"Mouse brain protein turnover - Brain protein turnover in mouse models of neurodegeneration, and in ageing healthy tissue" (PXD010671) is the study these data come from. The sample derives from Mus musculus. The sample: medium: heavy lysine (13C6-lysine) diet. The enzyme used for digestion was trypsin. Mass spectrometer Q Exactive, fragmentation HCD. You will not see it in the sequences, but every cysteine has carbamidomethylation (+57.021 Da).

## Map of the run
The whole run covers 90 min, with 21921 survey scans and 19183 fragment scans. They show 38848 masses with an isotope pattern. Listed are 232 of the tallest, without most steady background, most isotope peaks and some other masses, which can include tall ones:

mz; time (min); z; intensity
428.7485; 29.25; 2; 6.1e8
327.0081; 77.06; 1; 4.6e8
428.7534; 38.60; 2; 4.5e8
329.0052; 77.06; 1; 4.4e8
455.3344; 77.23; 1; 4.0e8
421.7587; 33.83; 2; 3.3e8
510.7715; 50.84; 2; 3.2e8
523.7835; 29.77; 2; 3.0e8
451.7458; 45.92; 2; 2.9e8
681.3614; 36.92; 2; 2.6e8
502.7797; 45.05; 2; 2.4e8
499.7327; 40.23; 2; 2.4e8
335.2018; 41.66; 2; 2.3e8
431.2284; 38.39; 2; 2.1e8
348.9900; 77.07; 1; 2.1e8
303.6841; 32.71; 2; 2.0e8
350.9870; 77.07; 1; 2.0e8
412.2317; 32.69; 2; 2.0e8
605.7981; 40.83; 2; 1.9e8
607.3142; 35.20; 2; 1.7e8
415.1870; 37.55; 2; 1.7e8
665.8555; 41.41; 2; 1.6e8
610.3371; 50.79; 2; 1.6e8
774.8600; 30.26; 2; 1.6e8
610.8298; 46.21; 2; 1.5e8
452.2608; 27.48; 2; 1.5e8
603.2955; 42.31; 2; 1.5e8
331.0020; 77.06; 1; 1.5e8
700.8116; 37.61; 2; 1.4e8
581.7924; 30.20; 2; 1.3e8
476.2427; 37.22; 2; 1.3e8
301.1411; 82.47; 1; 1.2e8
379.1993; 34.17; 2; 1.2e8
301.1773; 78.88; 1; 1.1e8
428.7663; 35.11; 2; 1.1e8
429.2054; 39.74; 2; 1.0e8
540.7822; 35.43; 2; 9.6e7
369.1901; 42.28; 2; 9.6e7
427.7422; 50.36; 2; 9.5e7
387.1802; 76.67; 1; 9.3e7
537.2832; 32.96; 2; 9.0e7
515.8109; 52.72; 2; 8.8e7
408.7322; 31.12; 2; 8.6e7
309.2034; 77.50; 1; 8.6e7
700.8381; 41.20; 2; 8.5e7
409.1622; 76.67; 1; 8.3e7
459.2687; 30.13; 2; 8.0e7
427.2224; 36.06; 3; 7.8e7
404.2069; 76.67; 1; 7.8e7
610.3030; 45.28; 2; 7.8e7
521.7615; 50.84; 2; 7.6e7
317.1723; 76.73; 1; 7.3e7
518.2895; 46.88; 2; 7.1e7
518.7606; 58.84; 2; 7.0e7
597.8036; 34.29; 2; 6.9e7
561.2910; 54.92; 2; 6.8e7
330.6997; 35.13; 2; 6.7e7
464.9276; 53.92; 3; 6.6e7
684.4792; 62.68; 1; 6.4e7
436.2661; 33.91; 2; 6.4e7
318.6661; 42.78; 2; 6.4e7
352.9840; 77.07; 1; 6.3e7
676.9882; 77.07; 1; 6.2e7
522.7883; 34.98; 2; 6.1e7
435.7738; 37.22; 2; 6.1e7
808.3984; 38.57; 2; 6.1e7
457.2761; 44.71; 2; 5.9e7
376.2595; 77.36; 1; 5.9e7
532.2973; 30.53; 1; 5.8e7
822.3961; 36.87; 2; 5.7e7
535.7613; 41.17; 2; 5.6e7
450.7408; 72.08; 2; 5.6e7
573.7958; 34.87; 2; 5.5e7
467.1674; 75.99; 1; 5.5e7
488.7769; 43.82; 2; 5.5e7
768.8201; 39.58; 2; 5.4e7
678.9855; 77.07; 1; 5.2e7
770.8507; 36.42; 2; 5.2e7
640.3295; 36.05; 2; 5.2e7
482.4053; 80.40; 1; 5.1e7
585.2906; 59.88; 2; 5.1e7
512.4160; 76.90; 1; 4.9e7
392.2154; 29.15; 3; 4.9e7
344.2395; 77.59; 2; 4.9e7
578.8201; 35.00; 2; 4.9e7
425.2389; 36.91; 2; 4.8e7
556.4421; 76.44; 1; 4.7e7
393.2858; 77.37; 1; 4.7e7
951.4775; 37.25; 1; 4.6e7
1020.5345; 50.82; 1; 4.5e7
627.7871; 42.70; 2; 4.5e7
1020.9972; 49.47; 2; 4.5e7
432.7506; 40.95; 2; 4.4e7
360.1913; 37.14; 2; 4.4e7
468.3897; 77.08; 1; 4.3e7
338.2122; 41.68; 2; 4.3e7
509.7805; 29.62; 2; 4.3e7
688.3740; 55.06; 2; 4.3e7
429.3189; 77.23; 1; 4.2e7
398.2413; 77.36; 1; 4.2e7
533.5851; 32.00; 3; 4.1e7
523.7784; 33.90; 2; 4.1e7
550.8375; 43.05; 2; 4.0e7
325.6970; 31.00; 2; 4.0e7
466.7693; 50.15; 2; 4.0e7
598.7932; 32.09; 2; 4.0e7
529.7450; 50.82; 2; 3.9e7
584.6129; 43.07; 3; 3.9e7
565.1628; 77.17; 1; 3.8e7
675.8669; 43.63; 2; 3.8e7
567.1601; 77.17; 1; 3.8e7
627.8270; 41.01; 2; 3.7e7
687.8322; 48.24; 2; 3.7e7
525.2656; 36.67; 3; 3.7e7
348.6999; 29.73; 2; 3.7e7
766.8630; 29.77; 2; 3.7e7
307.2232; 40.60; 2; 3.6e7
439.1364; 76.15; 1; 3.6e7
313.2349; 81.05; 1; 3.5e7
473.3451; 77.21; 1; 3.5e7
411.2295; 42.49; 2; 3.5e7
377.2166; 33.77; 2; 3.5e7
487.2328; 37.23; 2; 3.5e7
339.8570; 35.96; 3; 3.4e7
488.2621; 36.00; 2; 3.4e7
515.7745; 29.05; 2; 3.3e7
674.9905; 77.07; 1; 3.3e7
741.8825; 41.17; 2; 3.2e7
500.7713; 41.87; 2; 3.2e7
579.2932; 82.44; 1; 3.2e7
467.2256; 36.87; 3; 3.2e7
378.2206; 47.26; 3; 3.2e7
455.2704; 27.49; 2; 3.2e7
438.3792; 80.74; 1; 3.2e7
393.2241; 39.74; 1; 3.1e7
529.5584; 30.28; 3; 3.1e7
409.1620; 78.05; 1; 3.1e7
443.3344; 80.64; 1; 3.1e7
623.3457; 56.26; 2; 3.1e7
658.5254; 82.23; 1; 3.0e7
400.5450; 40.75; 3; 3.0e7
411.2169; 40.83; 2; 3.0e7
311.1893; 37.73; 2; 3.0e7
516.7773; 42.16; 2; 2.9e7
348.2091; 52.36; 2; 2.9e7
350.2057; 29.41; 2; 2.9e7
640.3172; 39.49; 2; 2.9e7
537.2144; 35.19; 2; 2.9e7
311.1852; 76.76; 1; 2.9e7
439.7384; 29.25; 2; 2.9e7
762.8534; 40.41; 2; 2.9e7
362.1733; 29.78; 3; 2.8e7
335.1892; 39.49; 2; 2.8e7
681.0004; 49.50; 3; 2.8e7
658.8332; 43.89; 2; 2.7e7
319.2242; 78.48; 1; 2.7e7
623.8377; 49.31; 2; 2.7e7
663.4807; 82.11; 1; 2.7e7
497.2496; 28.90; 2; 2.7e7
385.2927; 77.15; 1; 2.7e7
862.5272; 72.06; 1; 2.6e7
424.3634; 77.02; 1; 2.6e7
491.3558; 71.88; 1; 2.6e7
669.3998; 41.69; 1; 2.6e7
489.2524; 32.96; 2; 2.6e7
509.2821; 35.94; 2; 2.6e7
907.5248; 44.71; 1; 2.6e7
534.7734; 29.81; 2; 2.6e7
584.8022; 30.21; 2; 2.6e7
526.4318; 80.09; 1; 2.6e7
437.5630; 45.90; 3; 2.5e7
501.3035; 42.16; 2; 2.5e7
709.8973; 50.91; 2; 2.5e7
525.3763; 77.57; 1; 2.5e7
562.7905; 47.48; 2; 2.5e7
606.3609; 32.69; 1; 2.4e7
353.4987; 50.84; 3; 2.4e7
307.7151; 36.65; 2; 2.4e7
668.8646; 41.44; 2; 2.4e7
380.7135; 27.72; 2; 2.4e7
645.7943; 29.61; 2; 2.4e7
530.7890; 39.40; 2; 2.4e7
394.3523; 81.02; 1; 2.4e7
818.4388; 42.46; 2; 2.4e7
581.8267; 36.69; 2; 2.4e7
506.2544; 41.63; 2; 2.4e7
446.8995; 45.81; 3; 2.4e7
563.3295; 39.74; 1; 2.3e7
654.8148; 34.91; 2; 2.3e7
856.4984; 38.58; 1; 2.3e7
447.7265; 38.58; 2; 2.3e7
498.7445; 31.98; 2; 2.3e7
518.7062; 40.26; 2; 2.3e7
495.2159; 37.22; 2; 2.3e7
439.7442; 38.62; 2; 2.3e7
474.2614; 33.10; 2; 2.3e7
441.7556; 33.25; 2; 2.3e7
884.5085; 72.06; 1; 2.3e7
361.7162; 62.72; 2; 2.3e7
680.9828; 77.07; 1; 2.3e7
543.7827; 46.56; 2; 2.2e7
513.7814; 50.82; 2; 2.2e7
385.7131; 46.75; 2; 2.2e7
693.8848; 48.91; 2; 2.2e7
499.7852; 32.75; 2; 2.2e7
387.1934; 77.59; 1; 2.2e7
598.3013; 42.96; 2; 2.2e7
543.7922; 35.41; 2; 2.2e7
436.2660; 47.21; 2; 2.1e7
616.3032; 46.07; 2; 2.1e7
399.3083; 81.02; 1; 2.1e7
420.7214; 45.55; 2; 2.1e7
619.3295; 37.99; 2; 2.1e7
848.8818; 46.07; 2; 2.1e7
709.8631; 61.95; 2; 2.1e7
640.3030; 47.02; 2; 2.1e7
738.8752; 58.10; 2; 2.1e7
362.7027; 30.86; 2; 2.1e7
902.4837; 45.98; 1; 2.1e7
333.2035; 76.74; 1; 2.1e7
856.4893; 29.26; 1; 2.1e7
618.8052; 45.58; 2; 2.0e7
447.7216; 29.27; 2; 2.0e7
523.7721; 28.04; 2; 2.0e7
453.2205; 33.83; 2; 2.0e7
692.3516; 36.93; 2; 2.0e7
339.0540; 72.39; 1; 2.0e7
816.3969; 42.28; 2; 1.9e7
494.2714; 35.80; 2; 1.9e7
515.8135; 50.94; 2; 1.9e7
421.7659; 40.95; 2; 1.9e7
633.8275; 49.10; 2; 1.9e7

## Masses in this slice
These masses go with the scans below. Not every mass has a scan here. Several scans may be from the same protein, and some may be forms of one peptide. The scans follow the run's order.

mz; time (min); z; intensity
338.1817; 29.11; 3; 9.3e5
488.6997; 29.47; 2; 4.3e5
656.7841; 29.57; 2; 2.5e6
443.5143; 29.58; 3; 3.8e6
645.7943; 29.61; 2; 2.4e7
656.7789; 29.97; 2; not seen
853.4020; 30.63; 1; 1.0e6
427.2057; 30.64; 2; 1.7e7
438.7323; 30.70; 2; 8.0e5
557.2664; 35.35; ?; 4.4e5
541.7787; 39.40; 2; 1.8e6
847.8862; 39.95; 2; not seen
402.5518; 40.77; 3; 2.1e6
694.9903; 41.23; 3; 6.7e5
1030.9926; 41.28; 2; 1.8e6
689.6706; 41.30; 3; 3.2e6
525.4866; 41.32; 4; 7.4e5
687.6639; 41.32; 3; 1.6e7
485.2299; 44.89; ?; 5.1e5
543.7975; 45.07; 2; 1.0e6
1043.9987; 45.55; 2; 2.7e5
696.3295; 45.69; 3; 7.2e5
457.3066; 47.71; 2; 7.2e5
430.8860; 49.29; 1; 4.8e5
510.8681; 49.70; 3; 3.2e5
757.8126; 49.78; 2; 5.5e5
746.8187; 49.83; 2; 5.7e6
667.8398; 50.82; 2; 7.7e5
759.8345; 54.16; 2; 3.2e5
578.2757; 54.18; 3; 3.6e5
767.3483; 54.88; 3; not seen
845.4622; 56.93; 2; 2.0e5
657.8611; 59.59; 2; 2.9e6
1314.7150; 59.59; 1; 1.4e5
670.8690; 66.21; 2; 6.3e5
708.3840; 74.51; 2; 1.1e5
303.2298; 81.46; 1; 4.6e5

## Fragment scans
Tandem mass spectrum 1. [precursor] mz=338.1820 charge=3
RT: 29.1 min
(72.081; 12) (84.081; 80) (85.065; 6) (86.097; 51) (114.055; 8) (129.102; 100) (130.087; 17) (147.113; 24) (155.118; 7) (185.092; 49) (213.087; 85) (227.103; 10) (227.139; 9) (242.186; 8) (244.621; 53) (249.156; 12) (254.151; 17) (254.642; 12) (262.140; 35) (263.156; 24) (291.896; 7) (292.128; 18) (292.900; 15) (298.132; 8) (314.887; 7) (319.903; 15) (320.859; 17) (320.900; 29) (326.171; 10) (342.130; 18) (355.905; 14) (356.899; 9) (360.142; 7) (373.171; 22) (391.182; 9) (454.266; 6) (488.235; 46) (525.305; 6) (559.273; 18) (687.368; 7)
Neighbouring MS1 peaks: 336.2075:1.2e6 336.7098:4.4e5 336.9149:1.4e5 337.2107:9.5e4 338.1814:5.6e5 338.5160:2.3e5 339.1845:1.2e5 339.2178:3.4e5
Ions assigned: 147.113 = y1, 262.140 = y2, 391.182 = y3, 488.235 = y4, 244.621 = y4(2+), 559.273 = y5, 687.368 = y6, 213.087 = b2, 326.171 = b3, 454.266 = b4, 525.305 = b5, 263.156 = b5(2+), 129.102 = y1-18, 130.087 = y1-17, 373.171 = y3-18, 254.151 = b5-18(2+), 254.642 = b5-17(2+), 185.092 = a2, 227.103 = internal-PE, 242.186 = internal-IK, 342.130 = internal-PED, 84.081 = immonium K-17, 86.097 = immonium L/I
Candidate: [+26.0157]-ADIKAPEDK - 0.85
From: ATP synthase F(1) complex subunit gamma, mitochondrial (Atp5f1c, Q91VR2)

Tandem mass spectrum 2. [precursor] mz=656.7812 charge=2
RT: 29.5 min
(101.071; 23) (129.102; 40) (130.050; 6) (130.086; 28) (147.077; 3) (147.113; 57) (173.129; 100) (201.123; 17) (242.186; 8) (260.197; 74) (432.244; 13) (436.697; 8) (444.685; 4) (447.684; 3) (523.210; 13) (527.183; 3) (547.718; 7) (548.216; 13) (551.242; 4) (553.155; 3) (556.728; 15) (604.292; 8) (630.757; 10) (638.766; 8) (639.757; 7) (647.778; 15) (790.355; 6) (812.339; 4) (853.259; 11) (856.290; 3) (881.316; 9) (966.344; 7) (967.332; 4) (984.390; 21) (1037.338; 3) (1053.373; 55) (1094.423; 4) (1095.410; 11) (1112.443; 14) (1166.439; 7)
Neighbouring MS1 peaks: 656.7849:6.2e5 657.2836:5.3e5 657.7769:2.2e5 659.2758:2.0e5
Ions assigned: 147.113 = y1, 260.197 = y2, 432.244 = y4, 604.292 = y6, 790.355 = y8, 984.390 = y10, 1112.443 = y11, 556.728 = y11(2+), 201.123 = b2, 523.210 = b5, 881.316 = b9, 1053.373 = b11, 1166.439 = b12, 129.102 = y1-18, 130.086 = y1-17, 242.186 = y2-18, 1094.423 = y11-18, 1095.410 = y11-17, 547.718 = y11-18(2+), 548.216 = y11-17(2+), 173.129 = a2, 647.778 = precursor-18(2+), 101.071 = immonium Q
Candidate: SIQGDGEGDGDLK with a sodium ion in place of a proton (+21.982 Da); the site is not settled - 0.90
From: Beta-soluble NSF attachment protein (Napb, P28663)

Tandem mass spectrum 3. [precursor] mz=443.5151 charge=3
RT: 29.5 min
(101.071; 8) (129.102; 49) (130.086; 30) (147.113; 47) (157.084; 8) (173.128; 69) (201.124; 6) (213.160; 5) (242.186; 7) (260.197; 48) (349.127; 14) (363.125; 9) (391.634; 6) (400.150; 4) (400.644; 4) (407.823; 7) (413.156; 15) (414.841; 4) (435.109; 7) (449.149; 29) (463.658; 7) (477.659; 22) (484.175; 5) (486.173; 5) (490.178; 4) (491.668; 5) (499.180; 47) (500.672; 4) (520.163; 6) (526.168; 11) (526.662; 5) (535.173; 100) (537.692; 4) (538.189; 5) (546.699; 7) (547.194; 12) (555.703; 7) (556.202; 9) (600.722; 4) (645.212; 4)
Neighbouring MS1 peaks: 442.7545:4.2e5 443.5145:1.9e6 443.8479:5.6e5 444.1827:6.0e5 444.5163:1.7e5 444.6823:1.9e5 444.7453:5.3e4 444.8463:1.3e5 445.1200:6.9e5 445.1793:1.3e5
Ions assigned: 147.113 = y1, 260.197 = y2, 500.672 = y10(2+), 201.124 = b2, 129.102 = y1-18, 130.086 = y1-17, 242.186 = y2-18, 463.658 = y9-17(2+), 491.668 = y10-18(2+), 555.703 = y11-18(2+), 556.202 = y11-17(2+), 173.128 = a2, 101.071 = immonium Q
Candidate: SIQGDGEGDGDLK + a calcium ion in place of two protons (+37.947 Da) (site open) - 0.40
From: Beta-soluble NSF attachment protein (Napb, P28663), if the peptide is right

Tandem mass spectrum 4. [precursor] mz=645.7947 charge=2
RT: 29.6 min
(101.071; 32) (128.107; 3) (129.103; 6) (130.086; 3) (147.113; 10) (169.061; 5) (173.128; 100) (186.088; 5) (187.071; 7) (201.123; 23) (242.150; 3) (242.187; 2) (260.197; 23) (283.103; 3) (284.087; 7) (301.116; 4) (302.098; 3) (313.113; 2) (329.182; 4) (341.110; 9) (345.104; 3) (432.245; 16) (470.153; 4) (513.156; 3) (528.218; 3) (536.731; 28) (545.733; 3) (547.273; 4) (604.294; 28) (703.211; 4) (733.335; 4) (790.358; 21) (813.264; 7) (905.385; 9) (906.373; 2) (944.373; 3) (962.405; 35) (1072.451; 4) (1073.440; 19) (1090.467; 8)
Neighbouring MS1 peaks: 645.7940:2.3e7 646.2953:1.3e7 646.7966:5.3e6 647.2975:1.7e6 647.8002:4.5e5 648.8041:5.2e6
Against scan 2, the neutral mass is about 21.97 Da lighter. Recurring here: scan 2's b2, y1, y2, y4, y6 and y8. Shifted by that mass, divided by the ion's charge: scan 2's y10 to 962.405, y11 to 1090.467, y11(2+) to 545.733.
Ions assigned: 147.113 = y1, 260.197 = y2, 432.245 = y4, 547.273 = y5, 604.294 = y6, 733.335 = y7, 790.358 = y8, 905.385 = y9, 962.405 = y10, 1090.467 = y11, 545.733 = y11(2+), 201.123 = b2, 329.182 = b3, 129.103 = y1-18, 130.086 = y1-17, 242.187 = y2-18, 1072.451 = y11-18, 1073.440 = y11-17, 536.731 = y11-18(2+), 173.128 = a2, 169.061 = internal-GE-18, 186.088 = internal-QG, 187.071 = internal-GE, 242.150 = internal-IQ, 284.087 = internal-DGE-18, 301.116 = internal-QGD, 302.098 = internal-DGE, 345.104 = internal-GDGD, 101.071 = immonium Q
Candidate: SIQGDGEGDGDLK - 0.99
From: Beta-soluble NSF attachment protein (Napb, P28663)

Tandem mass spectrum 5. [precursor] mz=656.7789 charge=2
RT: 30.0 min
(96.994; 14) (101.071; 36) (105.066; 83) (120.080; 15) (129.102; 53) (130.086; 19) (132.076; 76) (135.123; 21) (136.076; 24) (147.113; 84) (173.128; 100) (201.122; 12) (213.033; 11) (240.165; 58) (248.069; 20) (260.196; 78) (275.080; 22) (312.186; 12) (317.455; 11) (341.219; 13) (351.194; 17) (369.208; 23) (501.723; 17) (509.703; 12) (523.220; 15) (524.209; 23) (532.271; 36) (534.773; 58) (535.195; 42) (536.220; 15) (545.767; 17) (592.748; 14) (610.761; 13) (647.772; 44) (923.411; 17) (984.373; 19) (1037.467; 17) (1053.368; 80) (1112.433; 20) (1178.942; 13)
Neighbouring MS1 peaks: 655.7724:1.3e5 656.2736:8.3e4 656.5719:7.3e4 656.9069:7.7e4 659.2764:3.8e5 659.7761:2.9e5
Ions assigned: 147.113 = y1, 260.196 = y2, 984.373 = y10, 1112.433 = y11, 201.122 = b2, 523.220 = b5, 1053.368 = b11, 129.102 = y1-18, 130.086 = y1-17, 173.128 = a2, 647.772 = precursor-18(2+), 101.071 = immonium Q
Candidate: SIQGDGEGDGDLK plus a sodium ion in place of a proton (+21.982 Da), site not determined - 0.40
From: Beta-soluble NSF attachment protein (Napb, P28663), if the peptide is right

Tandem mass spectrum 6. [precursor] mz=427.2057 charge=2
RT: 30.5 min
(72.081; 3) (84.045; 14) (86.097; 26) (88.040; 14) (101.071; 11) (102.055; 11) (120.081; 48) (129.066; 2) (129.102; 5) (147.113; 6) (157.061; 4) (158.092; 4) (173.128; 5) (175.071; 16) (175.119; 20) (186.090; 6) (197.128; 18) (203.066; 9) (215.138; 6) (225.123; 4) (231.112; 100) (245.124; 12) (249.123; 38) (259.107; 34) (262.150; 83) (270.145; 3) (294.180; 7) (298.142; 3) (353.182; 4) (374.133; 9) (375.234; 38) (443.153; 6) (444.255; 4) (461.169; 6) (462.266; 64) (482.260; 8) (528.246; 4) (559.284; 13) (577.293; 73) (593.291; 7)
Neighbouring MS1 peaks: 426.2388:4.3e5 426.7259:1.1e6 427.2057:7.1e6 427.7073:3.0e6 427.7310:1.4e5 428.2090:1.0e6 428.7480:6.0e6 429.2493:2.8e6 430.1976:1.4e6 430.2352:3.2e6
Ions assigned: 175.119 = y1, 262.150 = y2, 375.234 = y3, 462.266 = y4, 577.293 = y5, 158.092 = y1-17, 245.124 = y2-17, 444.255 = y4-18, 559.284 = y5-18, 259.107 = b2-18, 374.133 = b3-18, 461.169 = b4-18, 102.055 = a1, 249.123 = a2, 175.071 = internal-DS-28, 203.066 = internal-DS, 84.045 = immonium E-18, 86.097 = immonium L/I, 88.040 = immonium D, 120.081 = immonium F
Candidate: EFDSISR - 0.95
From: Beta-soluble NSF attachment protein (Napb, P28663)

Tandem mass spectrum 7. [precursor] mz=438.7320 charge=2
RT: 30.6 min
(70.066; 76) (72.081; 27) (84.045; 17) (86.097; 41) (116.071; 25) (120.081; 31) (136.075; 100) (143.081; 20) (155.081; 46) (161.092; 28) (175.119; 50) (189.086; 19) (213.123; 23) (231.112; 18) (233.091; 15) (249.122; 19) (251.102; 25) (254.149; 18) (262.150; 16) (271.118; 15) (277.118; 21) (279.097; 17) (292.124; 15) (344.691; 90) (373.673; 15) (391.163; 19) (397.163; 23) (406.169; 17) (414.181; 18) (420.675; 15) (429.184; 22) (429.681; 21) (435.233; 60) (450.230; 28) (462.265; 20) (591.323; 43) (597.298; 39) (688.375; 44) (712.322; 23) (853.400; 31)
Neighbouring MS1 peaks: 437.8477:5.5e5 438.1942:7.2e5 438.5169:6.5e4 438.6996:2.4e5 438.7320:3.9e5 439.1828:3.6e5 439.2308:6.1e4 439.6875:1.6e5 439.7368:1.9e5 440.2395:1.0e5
Ions assigned: 175.119 = y1, 435.233 = y3, 591.323 = y5, 688.375 = y6, 344.691 = y6(2+), 189.086 = b2, 161.092 = a2, 155.081 = internal-PG, 254.149 = internal-PGV, 70.066 = immonium P, 72.081 = immonium V, 136.075 = immonium Y
Candidate: STPGVPYR - 0.90
From: NIPA-like protein 3 (Nipal3, Q8BGN5)

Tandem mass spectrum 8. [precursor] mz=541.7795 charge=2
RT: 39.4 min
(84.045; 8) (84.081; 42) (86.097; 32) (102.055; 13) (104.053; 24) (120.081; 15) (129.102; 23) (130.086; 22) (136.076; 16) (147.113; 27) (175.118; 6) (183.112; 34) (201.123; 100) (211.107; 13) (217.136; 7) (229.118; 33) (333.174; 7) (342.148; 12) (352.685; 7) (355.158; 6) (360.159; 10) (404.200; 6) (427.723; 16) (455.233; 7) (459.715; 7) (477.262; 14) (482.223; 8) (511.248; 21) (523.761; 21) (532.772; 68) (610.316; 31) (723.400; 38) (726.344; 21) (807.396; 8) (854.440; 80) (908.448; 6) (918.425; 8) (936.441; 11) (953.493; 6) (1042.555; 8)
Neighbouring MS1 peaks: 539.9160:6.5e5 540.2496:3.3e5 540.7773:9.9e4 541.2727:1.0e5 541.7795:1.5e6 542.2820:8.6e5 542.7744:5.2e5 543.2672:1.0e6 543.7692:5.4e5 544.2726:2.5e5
Ions assigned: 147.113 = y1, 355.158 = y3, 511.248 = y5, 610.316 = y6, 723.400 = y7, 854.440 = y8, 427.723 = y8(2+), 477.262 = y9(2+), 229.118 = b2, 360.159 = b3, 936.441 = b9, 129.102 = y1-18, 130.086 = y1-17, 211.107 = b2-18, 342.148 = b3-18, 455.233 = b4-18, 102.055 = a1, 201.123 = a2, 908.448 = a9, 532.772 = precursor-18(2+), 84.045 = immonium E-18, 84.081 = immonium K-17, 86.097 = immonium L/I, 104.053 = immonium M
Candidate: EVMIVGVGEK + a sodium ion in place of a proton (+21.982 Da) (site open) - 0.90
From: ATP synthase F(1) complex subunit gamma, mitochondrial (Atp5f1c, Q91VR2)

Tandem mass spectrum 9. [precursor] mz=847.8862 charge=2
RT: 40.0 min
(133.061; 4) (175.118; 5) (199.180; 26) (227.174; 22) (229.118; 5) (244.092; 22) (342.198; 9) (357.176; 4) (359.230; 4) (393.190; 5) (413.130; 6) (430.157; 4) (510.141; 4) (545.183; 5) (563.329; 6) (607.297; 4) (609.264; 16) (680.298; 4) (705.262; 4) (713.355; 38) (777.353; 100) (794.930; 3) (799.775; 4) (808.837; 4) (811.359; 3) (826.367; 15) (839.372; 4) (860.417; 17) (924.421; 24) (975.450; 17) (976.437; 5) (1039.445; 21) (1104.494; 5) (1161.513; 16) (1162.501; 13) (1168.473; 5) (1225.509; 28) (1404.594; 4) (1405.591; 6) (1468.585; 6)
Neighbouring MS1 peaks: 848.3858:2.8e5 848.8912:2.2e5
Ions assigned: 175.118 = y1, 393.190 = y3, 609.264 = y5, 680.298 = y6, 777.353 = y7, 924.421 = y8, 1039.445 = y9, 1225.509 = y11, 1468.585 = y13, 227.174 = b2, 342.198 = b3, 713.355 = y7-64, 860.417 = y8-64, 975.450 = y9-64, 1104.494 = y10-64, 1161.513 = y11-64, 1404.594 = y13-64, 199.180 = a2, 839.372 = precursor-17(2+), 229.118 = internal-LD, 244.092 = internal-DQ, 357.176 = internal-LDQ, 430.157 = internal-DQGE, 1405.591 = y13-64 M+1
Candidate: ILDQGEDFPASEM[+15.9949]AR - 0.99
From: Endoplasmic reticulum resident protein 29 (Erp29, P57759)

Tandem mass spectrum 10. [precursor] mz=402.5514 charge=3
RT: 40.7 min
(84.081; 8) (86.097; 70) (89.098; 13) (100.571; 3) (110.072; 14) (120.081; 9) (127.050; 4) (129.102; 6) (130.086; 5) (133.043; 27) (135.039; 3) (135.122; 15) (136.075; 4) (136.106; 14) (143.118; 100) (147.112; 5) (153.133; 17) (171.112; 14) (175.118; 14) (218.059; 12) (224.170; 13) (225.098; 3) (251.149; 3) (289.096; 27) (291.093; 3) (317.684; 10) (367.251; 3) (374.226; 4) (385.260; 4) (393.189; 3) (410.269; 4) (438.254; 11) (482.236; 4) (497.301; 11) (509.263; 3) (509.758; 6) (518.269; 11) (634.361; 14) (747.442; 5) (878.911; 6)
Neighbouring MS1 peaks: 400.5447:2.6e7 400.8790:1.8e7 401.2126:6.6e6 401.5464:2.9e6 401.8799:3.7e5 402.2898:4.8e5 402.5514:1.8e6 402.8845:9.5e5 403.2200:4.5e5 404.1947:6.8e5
Ions assigned: 153.133 = y1, 224.170 = y2, 410.269 = y4, 497.301 = y5, 634.361 = y6, 317.684 = y6(2+), 747.442 = y7, 374.226 = y7(2+), 438.254 = y9(2+), 518.269 = y10(2+), 171.112 = b2, 135.122 = y1-18, 136.106 = y1-17, 509.263 = y10-18(2+), 509.758 = y10-17(2+), 143.118 = a2, 218.059 = internal-CG, 225.098 = internal-HS, 251.149 = internal-IH, 289.096 = internal-CGA, 86.097 = immonium L/I, 110.072 = immonium H, 133.043 = immonium C(cam)
Candidate: GLCGAIHSSVAK[+6.0201] - 0.99
From: ATP synthase F(1) complex subunit gamma, mitochondrial (Atp5f1c, Q91VR2)

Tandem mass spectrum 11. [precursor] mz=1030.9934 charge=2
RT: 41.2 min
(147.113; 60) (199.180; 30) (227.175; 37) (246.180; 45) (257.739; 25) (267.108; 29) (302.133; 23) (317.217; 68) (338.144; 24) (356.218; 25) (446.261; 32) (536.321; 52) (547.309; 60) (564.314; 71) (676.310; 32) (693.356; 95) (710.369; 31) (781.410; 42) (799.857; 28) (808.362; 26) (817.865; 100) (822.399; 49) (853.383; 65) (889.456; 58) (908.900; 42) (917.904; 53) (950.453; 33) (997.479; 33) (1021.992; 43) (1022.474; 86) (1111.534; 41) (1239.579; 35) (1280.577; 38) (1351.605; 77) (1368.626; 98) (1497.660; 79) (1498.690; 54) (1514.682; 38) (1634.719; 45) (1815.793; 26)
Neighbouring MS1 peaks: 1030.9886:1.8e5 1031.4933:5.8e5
Ions assigned: 147.113 = y1, 246.180 = y2, 317.217 = y3, 446.261 = y4, 547.309 = y5, 710.369 = y6, 781.410 = y7, 997.479 = y9, 1111.534 = y10, 1239.579 = y11, 1368.626 = y12, 1497.660 = y13, 1634.719 = y14, 817.865 = y14(2+), 853.383 = y15(2+), 917.904 = y16(2+), 227.175 = b2, 356.218 = b3, 564.314 = b5, 693.356 = b6, 822.399 = b7, 950.453 = b8, 1280.577 = b11, 1351.605 = b12, 676.310 = b12(2+), 1514.682 = b13, 808.362 = b14(2+), 1815.793 = b16, 908.900 = y16-18(2+), 799.857 = b14-17(2+), 199.180 = a2, 536.321 = a5, 1021.992 = precursor-18(2+), 1022.474 = precursor-17(2+), 267.108 = internal-HE, 302.133 = internal-TEA, 338.144 = internal-EAH
Candidate: LLEAHEEQNSEAYTEAVK - 0.99
From: Beta-soluble NSF attachment protein (Napb, P28663)

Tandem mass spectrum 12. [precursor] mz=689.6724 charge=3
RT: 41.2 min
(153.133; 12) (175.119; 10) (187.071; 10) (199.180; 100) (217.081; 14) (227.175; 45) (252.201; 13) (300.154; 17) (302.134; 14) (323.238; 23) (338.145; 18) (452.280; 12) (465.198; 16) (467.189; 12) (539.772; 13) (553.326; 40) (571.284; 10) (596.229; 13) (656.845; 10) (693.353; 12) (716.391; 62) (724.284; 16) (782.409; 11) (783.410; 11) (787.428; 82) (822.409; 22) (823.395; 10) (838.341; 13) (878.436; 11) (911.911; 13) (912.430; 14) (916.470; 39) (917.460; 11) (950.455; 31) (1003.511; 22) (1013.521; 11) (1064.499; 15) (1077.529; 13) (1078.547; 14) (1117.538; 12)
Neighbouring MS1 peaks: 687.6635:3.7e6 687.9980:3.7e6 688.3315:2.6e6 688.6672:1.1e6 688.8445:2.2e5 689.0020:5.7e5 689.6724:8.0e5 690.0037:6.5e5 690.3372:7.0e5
Relative to scan 11, the neutral mass is about 6.02 Da heavier. Shared peaks include that scan's b2, b6 and b8. Shifted by that mass: scan 11's y1 to 153.133, y2 to 252.201, y3 to 323.238, y4 to 452.280, y5 to 553.326.
Ions assigned: 153.133 = y1, 252.201 = y2, 323.238 = y3, 452.280 = y4, 553.326 = y5, 716.391 = y6, 787.428 = y7, 916.470 = y8, 1003.511 = y9, 1117.538 = y10, 227.175 = b2, 693.353 = b6, 950.455 = b8, 1064.499 = b9, 911.911 = y16-18(2+), 199.180 = a2, 217.081 = internal-SE, 300.154 = internal-EAV, 302.134 = internal-TEA, 338.145 = internal-EAH, 465.198 = internal-EAYT, 467.189 = internal-EAHE
Candidate: LLEAHEEQNSEAYTEAVK[+6.0201] - 0.99
From: Beta-soluble NSF attachment protein (Napb, P28663)

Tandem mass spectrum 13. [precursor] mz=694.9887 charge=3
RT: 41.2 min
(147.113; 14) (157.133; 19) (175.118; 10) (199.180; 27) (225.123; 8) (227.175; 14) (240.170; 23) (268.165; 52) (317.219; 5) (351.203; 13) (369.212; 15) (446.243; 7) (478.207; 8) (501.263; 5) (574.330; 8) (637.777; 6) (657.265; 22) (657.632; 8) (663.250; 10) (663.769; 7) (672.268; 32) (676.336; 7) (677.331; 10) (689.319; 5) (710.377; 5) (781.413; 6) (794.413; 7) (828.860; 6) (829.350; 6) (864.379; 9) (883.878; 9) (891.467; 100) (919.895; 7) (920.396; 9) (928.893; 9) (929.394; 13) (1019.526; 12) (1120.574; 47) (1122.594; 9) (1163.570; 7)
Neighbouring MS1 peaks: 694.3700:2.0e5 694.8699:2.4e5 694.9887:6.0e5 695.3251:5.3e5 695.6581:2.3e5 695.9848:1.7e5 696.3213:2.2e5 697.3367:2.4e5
Ions assigned: 147.113 = y1, 317.219 = y3, 710.377 = y6, 781.413 = y7, 828.860 = y14(2+), 864.379 = y15(2+), 928.893 = y16(2+), 227.175 = b2, 883.878 = b15(2+), 919.895 = y16-18(2+), 920.396 = y16-17(2+), 478.207 = b8-17(2+), 199.180 = a2, 689.319 = precursor-17(3+), 929.394 = y16(2+) M+1
Candidate: LLEAHEEQNSEAYTEAVK with a sodium ion in place of a proton (+21.982 Da); the site is not settled - 0.40
From: Beta-soluble NSF attachment protein (Napb, P28663), if the peptide is right

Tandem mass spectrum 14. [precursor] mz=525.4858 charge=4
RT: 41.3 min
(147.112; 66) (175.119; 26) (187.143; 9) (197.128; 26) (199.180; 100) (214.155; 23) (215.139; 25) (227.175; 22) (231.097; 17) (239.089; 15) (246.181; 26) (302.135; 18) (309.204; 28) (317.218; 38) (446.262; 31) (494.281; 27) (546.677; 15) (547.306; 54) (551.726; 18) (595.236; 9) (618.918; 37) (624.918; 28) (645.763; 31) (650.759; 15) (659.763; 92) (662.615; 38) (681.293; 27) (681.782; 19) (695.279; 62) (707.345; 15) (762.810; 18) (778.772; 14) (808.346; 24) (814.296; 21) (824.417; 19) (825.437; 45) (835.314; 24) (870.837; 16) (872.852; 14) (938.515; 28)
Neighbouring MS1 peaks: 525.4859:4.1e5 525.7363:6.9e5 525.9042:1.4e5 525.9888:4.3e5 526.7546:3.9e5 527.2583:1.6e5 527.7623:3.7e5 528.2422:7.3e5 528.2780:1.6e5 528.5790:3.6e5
Relative to scan 11, this peptide measures about 37.94 Da heavier. Shared peaks include scan 11's b2, y1, y2, y3, y4 and y5. Moved by the same mass, divided by the ion's charge: that scan's b12(2+) to 695.279.
Ions assigned: 147.112 = y1, 246.181 = y2, 317.218 = y3, 446.262 = y4, 547.306 = y5, 624.918 = y16(3+), 662.615 = y17(3+), 227.175 = b2, 551.726 = b9(2+), 595.236 = b10(2+), 659.763 = b11(2+), 695.279 = b12(2+), 650.759 = b11-18(2+), 199.180 = a2, 231.097 = internal-TE, 302.135 = internal-TEA
Candidate: LLEAHEEQNSEAYTEAVK + a calcium ion in place of two protons (+37.947 Da) (site open) - 0.90
From: Beta-soluble NSF attachment protein (Napb, P28663)

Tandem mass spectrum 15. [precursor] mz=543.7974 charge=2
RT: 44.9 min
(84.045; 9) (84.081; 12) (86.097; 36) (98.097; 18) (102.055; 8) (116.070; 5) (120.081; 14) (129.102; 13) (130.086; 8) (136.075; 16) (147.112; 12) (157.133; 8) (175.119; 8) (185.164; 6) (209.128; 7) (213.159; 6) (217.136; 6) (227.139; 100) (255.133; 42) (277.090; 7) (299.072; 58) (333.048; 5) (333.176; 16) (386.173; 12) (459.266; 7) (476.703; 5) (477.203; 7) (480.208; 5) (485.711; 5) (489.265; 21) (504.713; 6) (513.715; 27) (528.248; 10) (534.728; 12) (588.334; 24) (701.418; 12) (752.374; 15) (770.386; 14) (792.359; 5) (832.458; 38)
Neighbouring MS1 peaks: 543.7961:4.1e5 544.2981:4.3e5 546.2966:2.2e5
Ions assigned: 147.112 = y1, 333.176 = y3, 489.265 = y5, 588.334 = y6, 701.418 = y7, 832.458 = y8, 255.133 = b2, 386.173 = b3, 129.102 = y1-18, 130.086 = y1-17, 227.139 = a2, 185.164 = internal-IV-28, 213.159 = internal-IV, 84.045 = immonium E-18, 84.081 = immonium K-17, 86.097 = immonium L/I, 102.055 = immonium E
Candidate: [+26.0157]-EVMIVGVGEK - 0.90
From: ATP synthase F(1) complex subunit gamma, mitochondrial (Atp5f1c, Q91VR2)

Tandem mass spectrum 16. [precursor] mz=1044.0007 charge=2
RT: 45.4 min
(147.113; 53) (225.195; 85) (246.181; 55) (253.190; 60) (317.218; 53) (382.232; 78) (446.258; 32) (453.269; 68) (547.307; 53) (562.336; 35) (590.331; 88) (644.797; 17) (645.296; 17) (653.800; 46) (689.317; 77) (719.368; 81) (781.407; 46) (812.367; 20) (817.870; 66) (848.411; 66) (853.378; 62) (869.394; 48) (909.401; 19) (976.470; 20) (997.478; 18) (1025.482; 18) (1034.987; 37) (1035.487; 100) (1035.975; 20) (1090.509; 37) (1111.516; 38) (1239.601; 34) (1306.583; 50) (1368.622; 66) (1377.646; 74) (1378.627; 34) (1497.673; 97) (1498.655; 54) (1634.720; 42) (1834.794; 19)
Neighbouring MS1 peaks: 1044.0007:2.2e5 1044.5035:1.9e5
Compared with scan 11, this peptide measures about 26.01 Da heavier. The peaks in common include that scan's y7, y9, y10, y12, y13, y14, y14(2+) and y15(2+). Moved by the same mass: that scan's b2 to 253.190, b3 to 382.232, b5 to 590.331, b6 to 719.368, b7 to 848.411.
Ions assigned: 147.113 = y1, 246.181 = y2, 317.218 = y3, 446.258 = y4, 547.307 = y5, 781.407 = y7, 997.478 = y9, 1111.516 = y10, 1368.622 = y12, 1497.673 = y13, 1634.720 = y14, 817.870 = y14(2+), 853.378 = y15(2+), 1834.794 = y16, 253.190 = b2, 382.232 = b3, 453.269 = b4, 590.331 = b5, 719.368 = b6, 848.411 = b7, 976.470 = b8, 1090.509 = b9, 1306.583 = b11, 653.800 = b11(2+), 689.317 = b12(2+), 909.401 = y16-17(2+), 644.797 = b11-18(2+), 812.367 = b14-18(2+), 225.195 = a2, 562.336 = a5, 1034.987 = precursor-18(2+), 1035.487 = precursor-17(2+), 645.296 = b11-18(2+) M+1
Candidate: [+26.0157]-LLEAHEEQNSEAYTEAVK - 0.90
From: Beta-soluble NSF attachment protein (Napb, P28663)

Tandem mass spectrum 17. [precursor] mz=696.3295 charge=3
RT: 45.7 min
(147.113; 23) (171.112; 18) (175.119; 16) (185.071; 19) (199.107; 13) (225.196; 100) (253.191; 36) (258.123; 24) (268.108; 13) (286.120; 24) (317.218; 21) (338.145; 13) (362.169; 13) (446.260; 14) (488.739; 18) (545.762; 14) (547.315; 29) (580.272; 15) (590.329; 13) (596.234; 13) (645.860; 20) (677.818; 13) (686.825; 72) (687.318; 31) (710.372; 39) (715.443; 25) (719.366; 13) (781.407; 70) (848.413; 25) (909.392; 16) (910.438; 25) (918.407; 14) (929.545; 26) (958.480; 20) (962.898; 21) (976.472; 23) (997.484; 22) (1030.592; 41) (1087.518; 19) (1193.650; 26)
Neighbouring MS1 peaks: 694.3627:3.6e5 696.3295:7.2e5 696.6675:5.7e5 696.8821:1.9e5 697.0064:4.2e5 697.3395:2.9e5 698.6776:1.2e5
Same neutral mass as scan 16, in a different charge state and at about the same time. Recurring here: that scan's b6, b7, b8, y1, y3, y4, y7 and y9.
Ions assigned: 147.113 = y1, 317.218 = y3, 446.260 = y4, 710.372 = y6, 781.407 = y7, 997.484 = y9, 253.191 = b2, 590.329 = b5, 719.366 = b6, 848.413 = b7, 976.472 = b8, 488.739 = b8(2+), 545.762 = b9(2+), 909.392 = y16-17(2+), 580.272 = b10-18(2+), 225.196 = a2, 171.112 = internal-AV, 338.145 = internal-EAH
Candidate: [+26.0157]-LLEAHEEQNSEAYTEAVK - 0.85
From: Beta-soluble NSF attachment protein (Napb, P28663)

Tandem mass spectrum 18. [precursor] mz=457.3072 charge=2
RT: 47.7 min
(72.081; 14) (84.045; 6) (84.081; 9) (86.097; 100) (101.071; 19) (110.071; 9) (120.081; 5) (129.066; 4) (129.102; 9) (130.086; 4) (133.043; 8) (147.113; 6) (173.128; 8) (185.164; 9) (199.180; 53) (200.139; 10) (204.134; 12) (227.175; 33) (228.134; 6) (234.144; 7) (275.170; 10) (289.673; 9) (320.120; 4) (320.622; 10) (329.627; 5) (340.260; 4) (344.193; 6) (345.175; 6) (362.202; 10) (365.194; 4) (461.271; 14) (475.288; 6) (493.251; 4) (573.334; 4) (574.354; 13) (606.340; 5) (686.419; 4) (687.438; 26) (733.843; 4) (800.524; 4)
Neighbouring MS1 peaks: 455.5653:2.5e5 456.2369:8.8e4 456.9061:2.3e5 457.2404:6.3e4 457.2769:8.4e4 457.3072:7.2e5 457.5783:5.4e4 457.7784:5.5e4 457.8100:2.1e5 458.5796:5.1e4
Ions assigned: 147.113 = y1, 234.144 = y2, 362.202 = y3, 461.271 = y4, 574.354 = y5, 687.438 = y6, 800.524 = y7, 227.175 = b2, 340.260 = b3, 129.102 = y1-18, 130.086 = y1-17, 344.193 = y3-18, 345.175 = y3-17, 199.180 = a2, 72.081 = immonium V, 84.045 = immonium Q-17, 84.081 = immonium K-17, 86.097 = immonium L/I, 101.071 = immonium Q
Candidate: LLLLVQSK - 0.98
From: Nucleolar protein 3 (Nol3, Q9D1X0)
Probable second peptide in the scan: GAVHQLCQSLAGK (3+, m/z 456.91): 129.066 = b2, 204.134 = y2, 228.134 = b3, 275.170 = y3, 365.194 = b4, 475.288 = y5, 493.251 = b5

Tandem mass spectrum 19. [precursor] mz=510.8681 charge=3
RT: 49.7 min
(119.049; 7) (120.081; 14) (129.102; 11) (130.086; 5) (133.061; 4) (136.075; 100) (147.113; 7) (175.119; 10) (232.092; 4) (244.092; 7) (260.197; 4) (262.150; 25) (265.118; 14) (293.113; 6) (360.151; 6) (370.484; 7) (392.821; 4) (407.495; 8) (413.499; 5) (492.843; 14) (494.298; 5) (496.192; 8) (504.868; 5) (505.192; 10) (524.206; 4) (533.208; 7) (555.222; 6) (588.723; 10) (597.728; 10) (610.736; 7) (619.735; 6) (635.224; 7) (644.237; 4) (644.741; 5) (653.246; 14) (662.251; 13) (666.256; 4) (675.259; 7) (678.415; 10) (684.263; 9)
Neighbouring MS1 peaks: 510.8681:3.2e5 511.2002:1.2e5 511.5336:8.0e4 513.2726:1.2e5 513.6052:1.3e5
Ions assigned: 175.119 = y1, 262.150 = y2, 555.222 = y9(2+), 370.484 = y9(3+), 413.499 = y10(3+), 684.263 = y11(2+), 293.113 = b2, 610.736 = y10-18(2+), 675.259 = y11-18(2+), 265.118 = a2, 504.868 = precursor-18(3+), 505.192 = precursor-17(3+), 120.081 = immonium F, 136.075 = immonium Y
Candidate: YEEMFPAFTDSR, carrying a calcium ion in place of two protons (+37.947 Da) at an undetermined site - 0.35
From: Beta-soluble NSF attachment protein (Napb, P28663), if the peptide is right

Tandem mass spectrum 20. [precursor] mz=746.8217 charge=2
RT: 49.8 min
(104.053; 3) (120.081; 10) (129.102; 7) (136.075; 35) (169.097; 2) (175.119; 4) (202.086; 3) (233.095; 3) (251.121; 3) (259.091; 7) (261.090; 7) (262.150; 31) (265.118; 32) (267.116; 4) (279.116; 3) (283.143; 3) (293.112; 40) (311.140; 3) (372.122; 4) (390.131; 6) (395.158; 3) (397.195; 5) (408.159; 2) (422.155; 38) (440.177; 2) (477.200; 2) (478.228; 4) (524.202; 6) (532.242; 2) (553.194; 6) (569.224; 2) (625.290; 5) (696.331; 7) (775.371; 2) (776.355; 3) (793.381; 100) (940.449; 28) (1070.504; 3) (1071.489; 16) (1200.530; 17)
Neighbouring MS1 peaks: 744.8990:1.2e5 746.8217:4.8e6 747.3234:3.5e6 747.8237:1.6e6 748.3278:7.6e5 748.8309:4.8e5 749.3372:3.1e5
Ions assigned: 175.119 = y1, 262.150 = y2, 478.228 = y4, 625.290 = y5, 696.331 = y6, 793.381 = y7, 397.195 = y7(2+), 940.449 = y8, 1071.489 = y9, 1200.530 = y10, 293.112 = b2, 422.155 = b3, 553.194 = b4, 775.371 = y7-18, 776.355 = y7-17, 265.118 = a2, 169.097 = internal-PA, 233.095 = internal-EM-28, 251.121 = internal-MF-28, 259.091 = internal-EE, 261.090 = internal-EM, 279.116 = internal-MF, 372.122 = internal-EEM-18, 390.131 = internal-EEM, 408.159 = internal-EMF, 532.242 = internal-PAFTD, 104.053 = immonium M, 120.081 = immonium F, 136.075 = immonium Y
Candidate: YEEMFPAFTDSR - 0.99
From: Beta-soluble NSF attachment protein (Napb, P28663)

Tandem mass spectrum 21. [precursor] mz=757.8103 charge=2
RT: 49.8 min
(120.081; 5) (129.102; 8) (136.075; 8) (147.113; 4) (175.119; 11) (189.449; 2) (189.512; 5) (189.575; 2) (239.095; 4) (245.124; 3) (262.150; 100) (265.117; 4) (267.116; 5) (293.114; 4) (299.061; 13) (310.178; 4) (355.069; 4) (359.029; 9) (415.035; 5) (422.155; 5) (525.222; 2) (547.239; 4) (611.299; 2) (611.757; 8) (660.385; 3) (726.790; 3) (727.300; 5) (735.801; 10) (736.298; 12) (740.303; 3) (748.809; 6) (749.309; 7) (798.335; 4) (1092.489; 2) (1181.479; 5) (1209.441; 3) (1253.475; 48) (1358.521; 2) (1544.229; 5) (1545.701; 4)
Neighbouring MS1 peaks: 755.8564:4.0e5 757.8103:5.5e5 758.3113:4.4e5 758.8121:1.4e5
Ions assigned: no ion series assigned
Candidate: no reliable match

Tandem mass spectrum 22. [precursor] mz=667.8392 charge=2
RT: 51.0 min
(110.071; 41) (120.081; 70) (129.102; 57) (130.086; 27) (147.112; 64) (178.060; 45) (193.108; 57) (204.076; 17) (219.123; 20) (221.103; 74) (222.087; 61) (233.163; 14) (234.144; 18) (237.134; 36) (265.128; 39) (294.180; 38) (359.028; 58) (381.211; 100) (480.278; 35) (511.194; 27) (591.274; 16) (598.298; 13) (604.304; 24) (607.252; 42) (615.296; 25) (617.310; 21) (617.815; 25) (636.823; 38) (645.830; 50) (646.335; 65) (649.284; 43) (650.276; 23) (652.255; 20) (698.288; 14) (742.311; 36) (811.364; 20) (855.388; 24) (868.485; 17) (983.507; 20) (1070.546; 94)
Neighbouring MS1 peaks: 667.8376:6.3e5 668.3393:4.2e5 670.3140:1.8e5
Ions assigned: 147.112 = y1, 294.180 = y2, 381.211 = y3, 480.278 = y4, 868.485 = y7, 983.507 = y8, 1070.546 = y9, 604.304 = y10(2+), 265.128 = b2, 742.311 = b6, 855.388 = b7, 129.102 = y1-18, 130.086 = y1-17, 237.134 = a2, 110.071 = immonium H, 120.081 = immonium F
Candidate: [+26.0157]-THSDQFLVSFK - 0.70
From: ATP synthase F(1) complex subunit gamma, mitochondrial (Atp5f1c, Q91VR2), if the peptide is right

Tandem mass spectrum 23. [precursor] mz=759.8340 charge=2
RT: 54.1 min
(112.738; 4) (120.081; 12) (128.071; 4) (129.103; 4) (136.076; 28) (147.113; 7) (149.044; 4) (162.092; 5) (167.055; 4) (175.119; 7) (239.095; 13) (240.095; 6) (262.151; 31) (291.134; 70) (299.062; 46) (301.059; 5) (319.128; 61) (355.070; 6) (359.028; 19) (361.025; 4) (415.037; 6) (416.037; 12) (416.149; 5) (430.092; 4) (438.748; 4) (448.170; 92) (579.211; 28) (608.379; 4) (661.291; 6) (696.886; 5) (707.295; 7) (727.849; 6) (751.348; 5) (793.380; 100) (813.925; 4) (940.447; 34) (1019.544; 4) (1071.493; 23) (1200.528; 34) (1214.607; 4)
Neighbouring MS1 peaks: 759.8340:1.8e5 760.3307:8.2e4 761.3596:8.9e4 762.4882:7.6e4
Against scan 20, the neutral mass is about 26.02 Da heavier. Recurring here: scan 20's y1, y2, y7, y8, y9 and y10. Shifted by that mass: that scan's b2 to 319.128, b3 to 448.170, b4 to 579.211.
Ions assigned: 175.119 = y1, 262.151 = y2, 793.380 = y7, 940.447 = y8, 1071.493 = y9, 1200.528 = y10, 319.128 = b2, 448.170 = b3, 579.211 = b4, 162.092 = a1, 291.134 = a2, 120.081 = immonium F, 136.076 = immonium Y
Candidate: [+26.0157]-YEEMFPAFTDSR - 0.85
From: Beta-soluble NSF attachment protein (Napb, P28663)

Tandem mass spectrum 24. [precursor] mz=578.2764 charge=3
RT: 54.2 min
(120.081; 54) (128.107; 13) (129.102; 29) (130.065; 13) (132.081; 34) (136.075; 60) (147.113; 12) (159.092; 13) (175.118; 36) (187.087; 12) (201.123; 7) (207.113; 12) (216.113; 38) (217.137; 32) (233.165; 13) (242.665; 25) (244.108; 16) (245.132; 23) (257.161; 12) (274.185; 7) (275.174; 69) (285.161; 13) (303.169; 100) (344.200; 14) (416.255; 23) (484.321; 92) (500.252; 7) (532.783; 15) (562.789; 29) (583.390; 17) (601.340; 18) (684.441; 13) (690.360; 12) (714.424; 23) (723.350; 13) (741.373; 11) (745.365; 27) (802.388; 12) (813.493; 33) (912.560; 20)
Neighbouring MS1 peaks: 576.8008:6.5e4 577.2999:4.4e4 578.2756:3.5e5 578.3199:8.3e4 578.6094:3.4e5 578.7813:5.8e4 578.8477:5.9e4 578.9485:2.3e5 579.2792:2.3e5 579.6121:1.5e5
Ions assigned: 175.118 = y1, 274.185 = y2, 484.321 = y4, 242.665 = y4(2+), 583.390 = y5, 684.441 = y6, 745.365 = y12(2+), 244.108 = b2, 257.161 = y2-17, 216.113 = a2, 136.075 = immonium Y, 159.092 = immonium W
Candidate: GWDENVYYTVPLVR with a sodium ion in place of a proton (+21.982 Da) (unlocalised) - 0.40
From: Protein NipSnap homolog 1 (Nipsnap1, O55125), if the peptide is right

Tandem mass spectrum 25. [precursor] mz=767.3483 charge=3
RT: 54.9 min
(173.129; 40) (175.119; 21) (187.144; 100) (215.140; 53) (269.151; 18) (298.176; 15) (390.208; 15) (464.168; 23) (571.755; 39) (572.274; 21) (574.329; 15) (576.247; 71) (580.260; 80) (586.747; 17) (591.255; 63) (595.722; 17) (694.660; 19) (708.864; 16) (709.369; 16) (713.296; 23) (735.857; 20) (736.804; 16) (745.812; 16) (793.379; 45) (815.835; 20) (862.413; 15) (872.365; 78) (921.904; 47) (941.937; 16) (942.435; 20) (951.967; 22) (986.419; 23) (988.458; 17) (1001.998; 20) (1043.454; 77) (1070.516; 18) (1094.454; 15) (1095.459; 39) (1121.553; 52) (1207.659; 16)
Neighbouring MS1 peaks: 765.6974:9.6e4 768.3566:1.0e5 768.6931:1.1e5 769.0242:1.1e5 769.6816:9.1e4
Ions assigned: 175.119 = y1, 390.208 = y3, 574.329 = y5, 862.413 = y7, 815.835 = y13(2+), 872.365 = y14(2+), 921.904 = y15(2+), 1043.454 = y17(2+), 215.140 = b2, 187.144 = a2
Candidate: TLDQVLEDVDQCCQALSQR with a sodium ion in place of a proton (+21.982 Da); the site is not settled - 0.40
From: Metaxin-2 (Mtx2, O88441), if the peptide is right

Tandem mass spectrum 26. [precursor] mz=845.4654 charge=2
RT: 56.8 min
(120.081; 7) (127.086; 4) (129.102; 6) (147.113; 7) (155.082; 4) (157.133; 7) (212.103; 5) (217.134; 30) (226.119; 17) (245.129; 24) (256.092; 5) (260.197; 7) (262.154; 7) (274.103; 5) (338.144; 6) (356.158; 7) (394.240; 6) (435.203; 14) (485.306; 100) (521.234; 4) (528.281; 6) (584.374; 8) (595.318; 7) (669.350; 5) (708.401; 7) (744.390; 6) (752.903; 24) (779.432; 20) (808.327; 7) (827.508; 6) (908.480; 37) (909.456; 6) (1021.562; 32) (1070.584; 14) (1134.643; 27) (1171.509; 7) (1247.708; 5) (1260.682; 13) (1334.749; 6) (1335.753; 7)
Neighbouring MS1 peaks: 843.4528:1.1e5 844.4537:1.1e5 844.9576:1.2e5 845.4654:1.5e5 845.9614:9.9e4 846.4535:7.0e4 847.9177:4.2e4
Ions assigned: 394.240 = y4, 595.318 = y6, 708.401 = y7, 779.432 = y8, 908.480 = y9, 1021.562 = y10, 1134.643 = y11, 1247.708 = y12, 1334.749 = y13, 155.082 = b2, 212.103 = b3, 356.158 = b5, 669.350 = b8, 338.144 = b5-18, 127.086 = a2, 1335.753 = y13 M+1
Candidate: GPGGSSLLIEALSNSGPK[+6.0201] - 0.99
From: Translational activator of cytochrome c oxidase 1 (Taco1, Q8K0Z7)

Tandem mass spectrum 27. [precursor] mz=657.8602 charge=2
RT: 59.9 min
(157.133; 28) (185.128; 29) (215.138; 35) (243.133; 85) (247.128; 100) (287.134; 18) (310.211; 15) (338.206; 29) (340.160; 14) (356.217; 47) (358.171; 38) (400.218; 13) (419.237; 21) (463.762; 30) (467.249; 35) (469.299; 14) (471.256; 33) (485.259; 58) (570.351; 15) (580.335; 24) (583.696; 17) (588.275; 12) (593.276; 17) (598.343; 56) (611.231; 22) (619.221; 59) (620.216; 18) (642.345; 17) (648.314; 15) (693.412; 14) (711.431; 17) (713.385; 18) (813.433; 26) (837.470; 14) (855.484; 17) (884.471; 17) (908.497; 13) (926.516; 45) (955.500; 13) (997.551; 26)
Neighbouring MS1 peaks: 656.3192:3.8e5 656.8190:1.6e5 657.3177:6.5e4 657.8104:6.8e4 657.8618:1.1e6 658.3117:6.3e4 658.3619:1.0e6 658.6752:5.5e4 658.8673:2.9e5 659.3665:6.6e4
Ions assigned: 247.128 = y2, 243.133 = b2, 356.217 = b3, 485.259 = b4, 598.343 = b5, 711.431 = b6, 855.484 = b8, 926.516 = b9, 997.551 = b10, 338.206 = b3-18, 467.249 = b4-18, 580.335 = b5-18, 693.412 = b6-18, 837.470 = b8-18, 908.497 = b9-18, 215.138 = a2, 570.351 = a5, 157.133 = internal-AL-28, 185.128 = internal-AL, 287.134 = internal-SGAA, 469.299 = internal-LIEI
Candidate: ELIEIISGAAALD - 0.99
From: ATP synthase F(1) complex subunit gamma, mitochondrial (Atp5f1c, Q91VR2)

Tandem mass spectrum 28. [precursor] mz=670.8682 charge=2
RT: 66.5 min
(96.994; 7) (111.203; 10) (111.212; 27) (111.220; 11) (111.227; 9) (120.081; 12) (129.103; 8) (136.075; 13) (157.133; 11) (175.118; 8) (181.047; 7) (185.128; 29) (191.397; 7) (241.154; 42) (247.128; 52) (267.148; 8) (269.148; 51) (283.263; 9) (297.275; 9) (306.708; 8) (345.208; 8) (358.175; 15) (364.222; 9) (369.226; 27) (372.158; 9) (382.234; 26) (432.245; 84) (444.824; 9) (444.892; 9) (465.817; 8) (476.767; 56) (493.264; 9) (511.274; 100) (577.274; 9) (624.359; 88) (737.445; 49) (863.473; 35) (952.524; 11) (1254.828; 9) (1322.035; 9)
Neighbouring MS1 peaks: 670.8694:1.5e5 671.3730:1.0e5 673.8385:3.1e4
Relative to scan 27, this peptide measures about 26.02 Da heavier. The peaks in common include scan 27's y2. Shifted by that mass: scan 27's b2 to 269.148, b3 to 382.234, b4 to 511.274, b5 to 624.359, b6 to 737.445.
Ions assigned: 247.128 = y2, 269.148 = b2, 382.234 = b3, 511.274 = b4, 624.359 = b5, 737.445 = b6, 952.524 = b9, 364.222 = b3-18, 493.264 = b4-18, 863.473 = b8-18, 241.154 = a2, 157.133 = internal-AL-28, 185.128 = internal-AL
Candidate: [+26.0157]-ELIEIISGAAALD - 0.90
From: ATP synthase F(1) complex subunit gamma, mitochondrial (Atp5f1c, Q91VR2)

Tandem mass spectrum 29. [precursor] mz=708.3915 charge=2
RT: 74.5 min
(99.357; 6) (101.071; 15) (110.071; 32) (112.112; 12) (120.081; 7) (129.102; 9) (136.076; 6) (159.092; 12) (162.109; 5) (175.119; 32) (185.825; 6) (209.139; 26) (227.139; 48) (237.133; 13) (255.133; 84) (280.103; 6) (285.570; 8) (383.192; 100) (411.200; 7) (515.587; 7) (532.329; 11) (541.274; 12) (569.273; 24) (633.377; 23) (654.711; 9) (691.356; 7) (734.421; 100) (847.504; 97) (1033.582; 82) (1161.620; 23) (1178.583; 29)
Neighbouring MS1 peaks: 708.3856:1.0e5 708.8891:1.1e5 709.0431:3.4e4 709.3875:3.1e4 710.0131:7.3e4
Ions assigned: 175.119 = y1, 532.329 = y4, 633.377 = y5, 734.421 = y6, 847.504 = y7, 1033.582 = y8, 255.133 = b2, 383.192 = b3, 569.273 = b4, 112.112 = a1, 227.139 = a2, 541.274 = a4, 101.071 = immonium Q, 159.092 = immonium W
Candidate: [+26.0157]-LDQWLTTMLLR - 0.90
From: Beta-soluble NSF attachment protein (Napb, P28663) (or a close relative)

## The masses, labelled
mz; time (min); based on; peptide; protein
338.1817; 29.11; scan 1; [+26.0157]-ADIKAPEDK; Atp5f1c
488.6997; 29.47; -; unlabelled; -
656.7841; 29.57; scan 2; SIQGDGEGDGDLK and a sodium ion in place of a proton (+21.982 Da), position not fixed by the fragments; Napb
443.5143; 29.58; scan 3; SIQGDGEGDGDLK plus a calcium ion in place of two protons (+37.947 Da), site not determined (only a guess); Napb, if the peptide is right
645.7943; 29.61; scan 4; SIQGDGEGDGDLK; Napb
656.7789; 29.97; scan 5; SIQGDGEGDGDLK plus a sodium ion in place of a proton (+21.982 Da), site not determined (only a guess); Napb, if the peptide is right
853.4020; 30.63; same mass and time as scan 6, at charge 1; EFDSISR; Napb
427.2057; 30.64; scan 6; EFDSISR; Napb
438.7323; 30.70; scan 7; STPGVPYR; Nipal3
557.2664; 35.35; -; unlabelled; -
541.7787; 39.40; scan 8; EVMIVGVGEK with a sodium ion in place of a proton (+21.982 Da); the site is not settled; Atp5f1c
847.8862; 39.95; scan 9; ILDQGEDFPASEM[+15.9949]AR; Erp29
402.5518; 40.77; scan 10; GLCGAIHSSVAK[+6.0201]; Atp5f1c
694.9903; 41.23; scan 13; LLEAHEEQNSEAYTEAVK, carrying a sodium ion in place of a proton (+21.982 Da) at an undetermined site (only a guess); Napb, if the peptide is right
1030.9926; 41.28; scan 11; LLEAHEEQNSEAYTEAVK; Napb
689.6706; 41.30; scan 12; LLEAHEEQNSEAYTEAVK[+6.0201]; Napb
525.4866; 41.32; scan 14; LLEAHEEQNSEAYTEAVK with a calcium ion in place of two protons (+37.947 Da); the site is not settled; Napb
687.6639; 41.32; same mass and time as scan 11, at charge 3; LLEAHEEQNSEAYTEAVK; Napb
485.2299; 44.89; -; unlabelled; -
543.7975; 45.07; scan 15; [+26.0157]-EVMIVGVGEK; Atp5f1c
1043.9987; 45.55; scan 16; [+26.0157]-LLEAHEEQNSEAYTEAVK; Napb
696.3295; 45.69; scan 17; [+26.0157]-LLEAHEEQNSEAYTEAVK; Napb
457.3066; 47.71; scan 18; LLLLVQSK; Nol3
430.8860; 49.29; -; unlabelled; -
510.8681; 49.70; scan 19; YEEMFPAFTDSR, carrying a calcium ion in place of two protons (+37.947 Da) at an undetermined site (only a guess); Napb, if the peptide is right
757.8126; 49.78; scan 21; unlabelled; -
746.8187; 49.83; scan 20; YEEMFPAFTDSR; Napb
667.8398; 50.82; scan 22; [+26.0157]-THSDQFLVSFK (uncertain); Atp5f1c, if the peptide is right
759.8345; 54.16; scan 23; [+26.0157]-YEEMFPAFTDSR; Napb
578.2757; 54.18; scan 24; GWDENVYYTVPLVR plus a sodium ion in place of a proton (+21.982 Da), site not determined (only a guess); Nipsnap1, if the peptide is right
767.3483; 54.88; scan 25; TLDQVLEDVDQCCQALSQR, carrying a sodium ion in place of a proton (+21.982 Da) at an undetermined site (only a guess); Mtx2, if the peptide is right
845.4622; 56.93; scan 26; GPGGSSLLIEALSNSGPK[+6.0201]; Taco1
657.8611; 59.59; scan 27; ELIEIISGAAALD; Atp5f1c
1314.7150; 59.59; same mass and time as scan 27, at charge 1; ELIEIISGAAALD; Atp5f1c
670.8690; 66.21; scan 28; [+26.0157]-ELIEIISGAAALD; Atp5f1c
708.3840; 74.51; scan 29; [+26.0157]-LDQWLTTMLLR; Napb (or a close relative)
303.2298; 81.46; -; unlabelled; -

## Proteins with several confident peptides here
- Scans 1, 8, 10, 15, 27 and 28: 4 peptides of ATP synthase F(1) complex subunit gamma, mitochondrial (Atp5f1c, Q91VR2). These scans cover residues 80-88, 101-112, 127-136 and 286-298 of its 298 residues. Scan 22 may belong here too.
- Scans 2, 4, 6, 11, 12, 14, 16, 17, 20, 23 and 29: 5 peptides of Beta-soluble NSF attachment protein (Napb, P28663). These scans cover residues 228-239, 247-282 and 286-298 of its 298 residues. 1 of the peptides could also come from a close relative. Scans 3, 5, 13 and 19 may belong here too.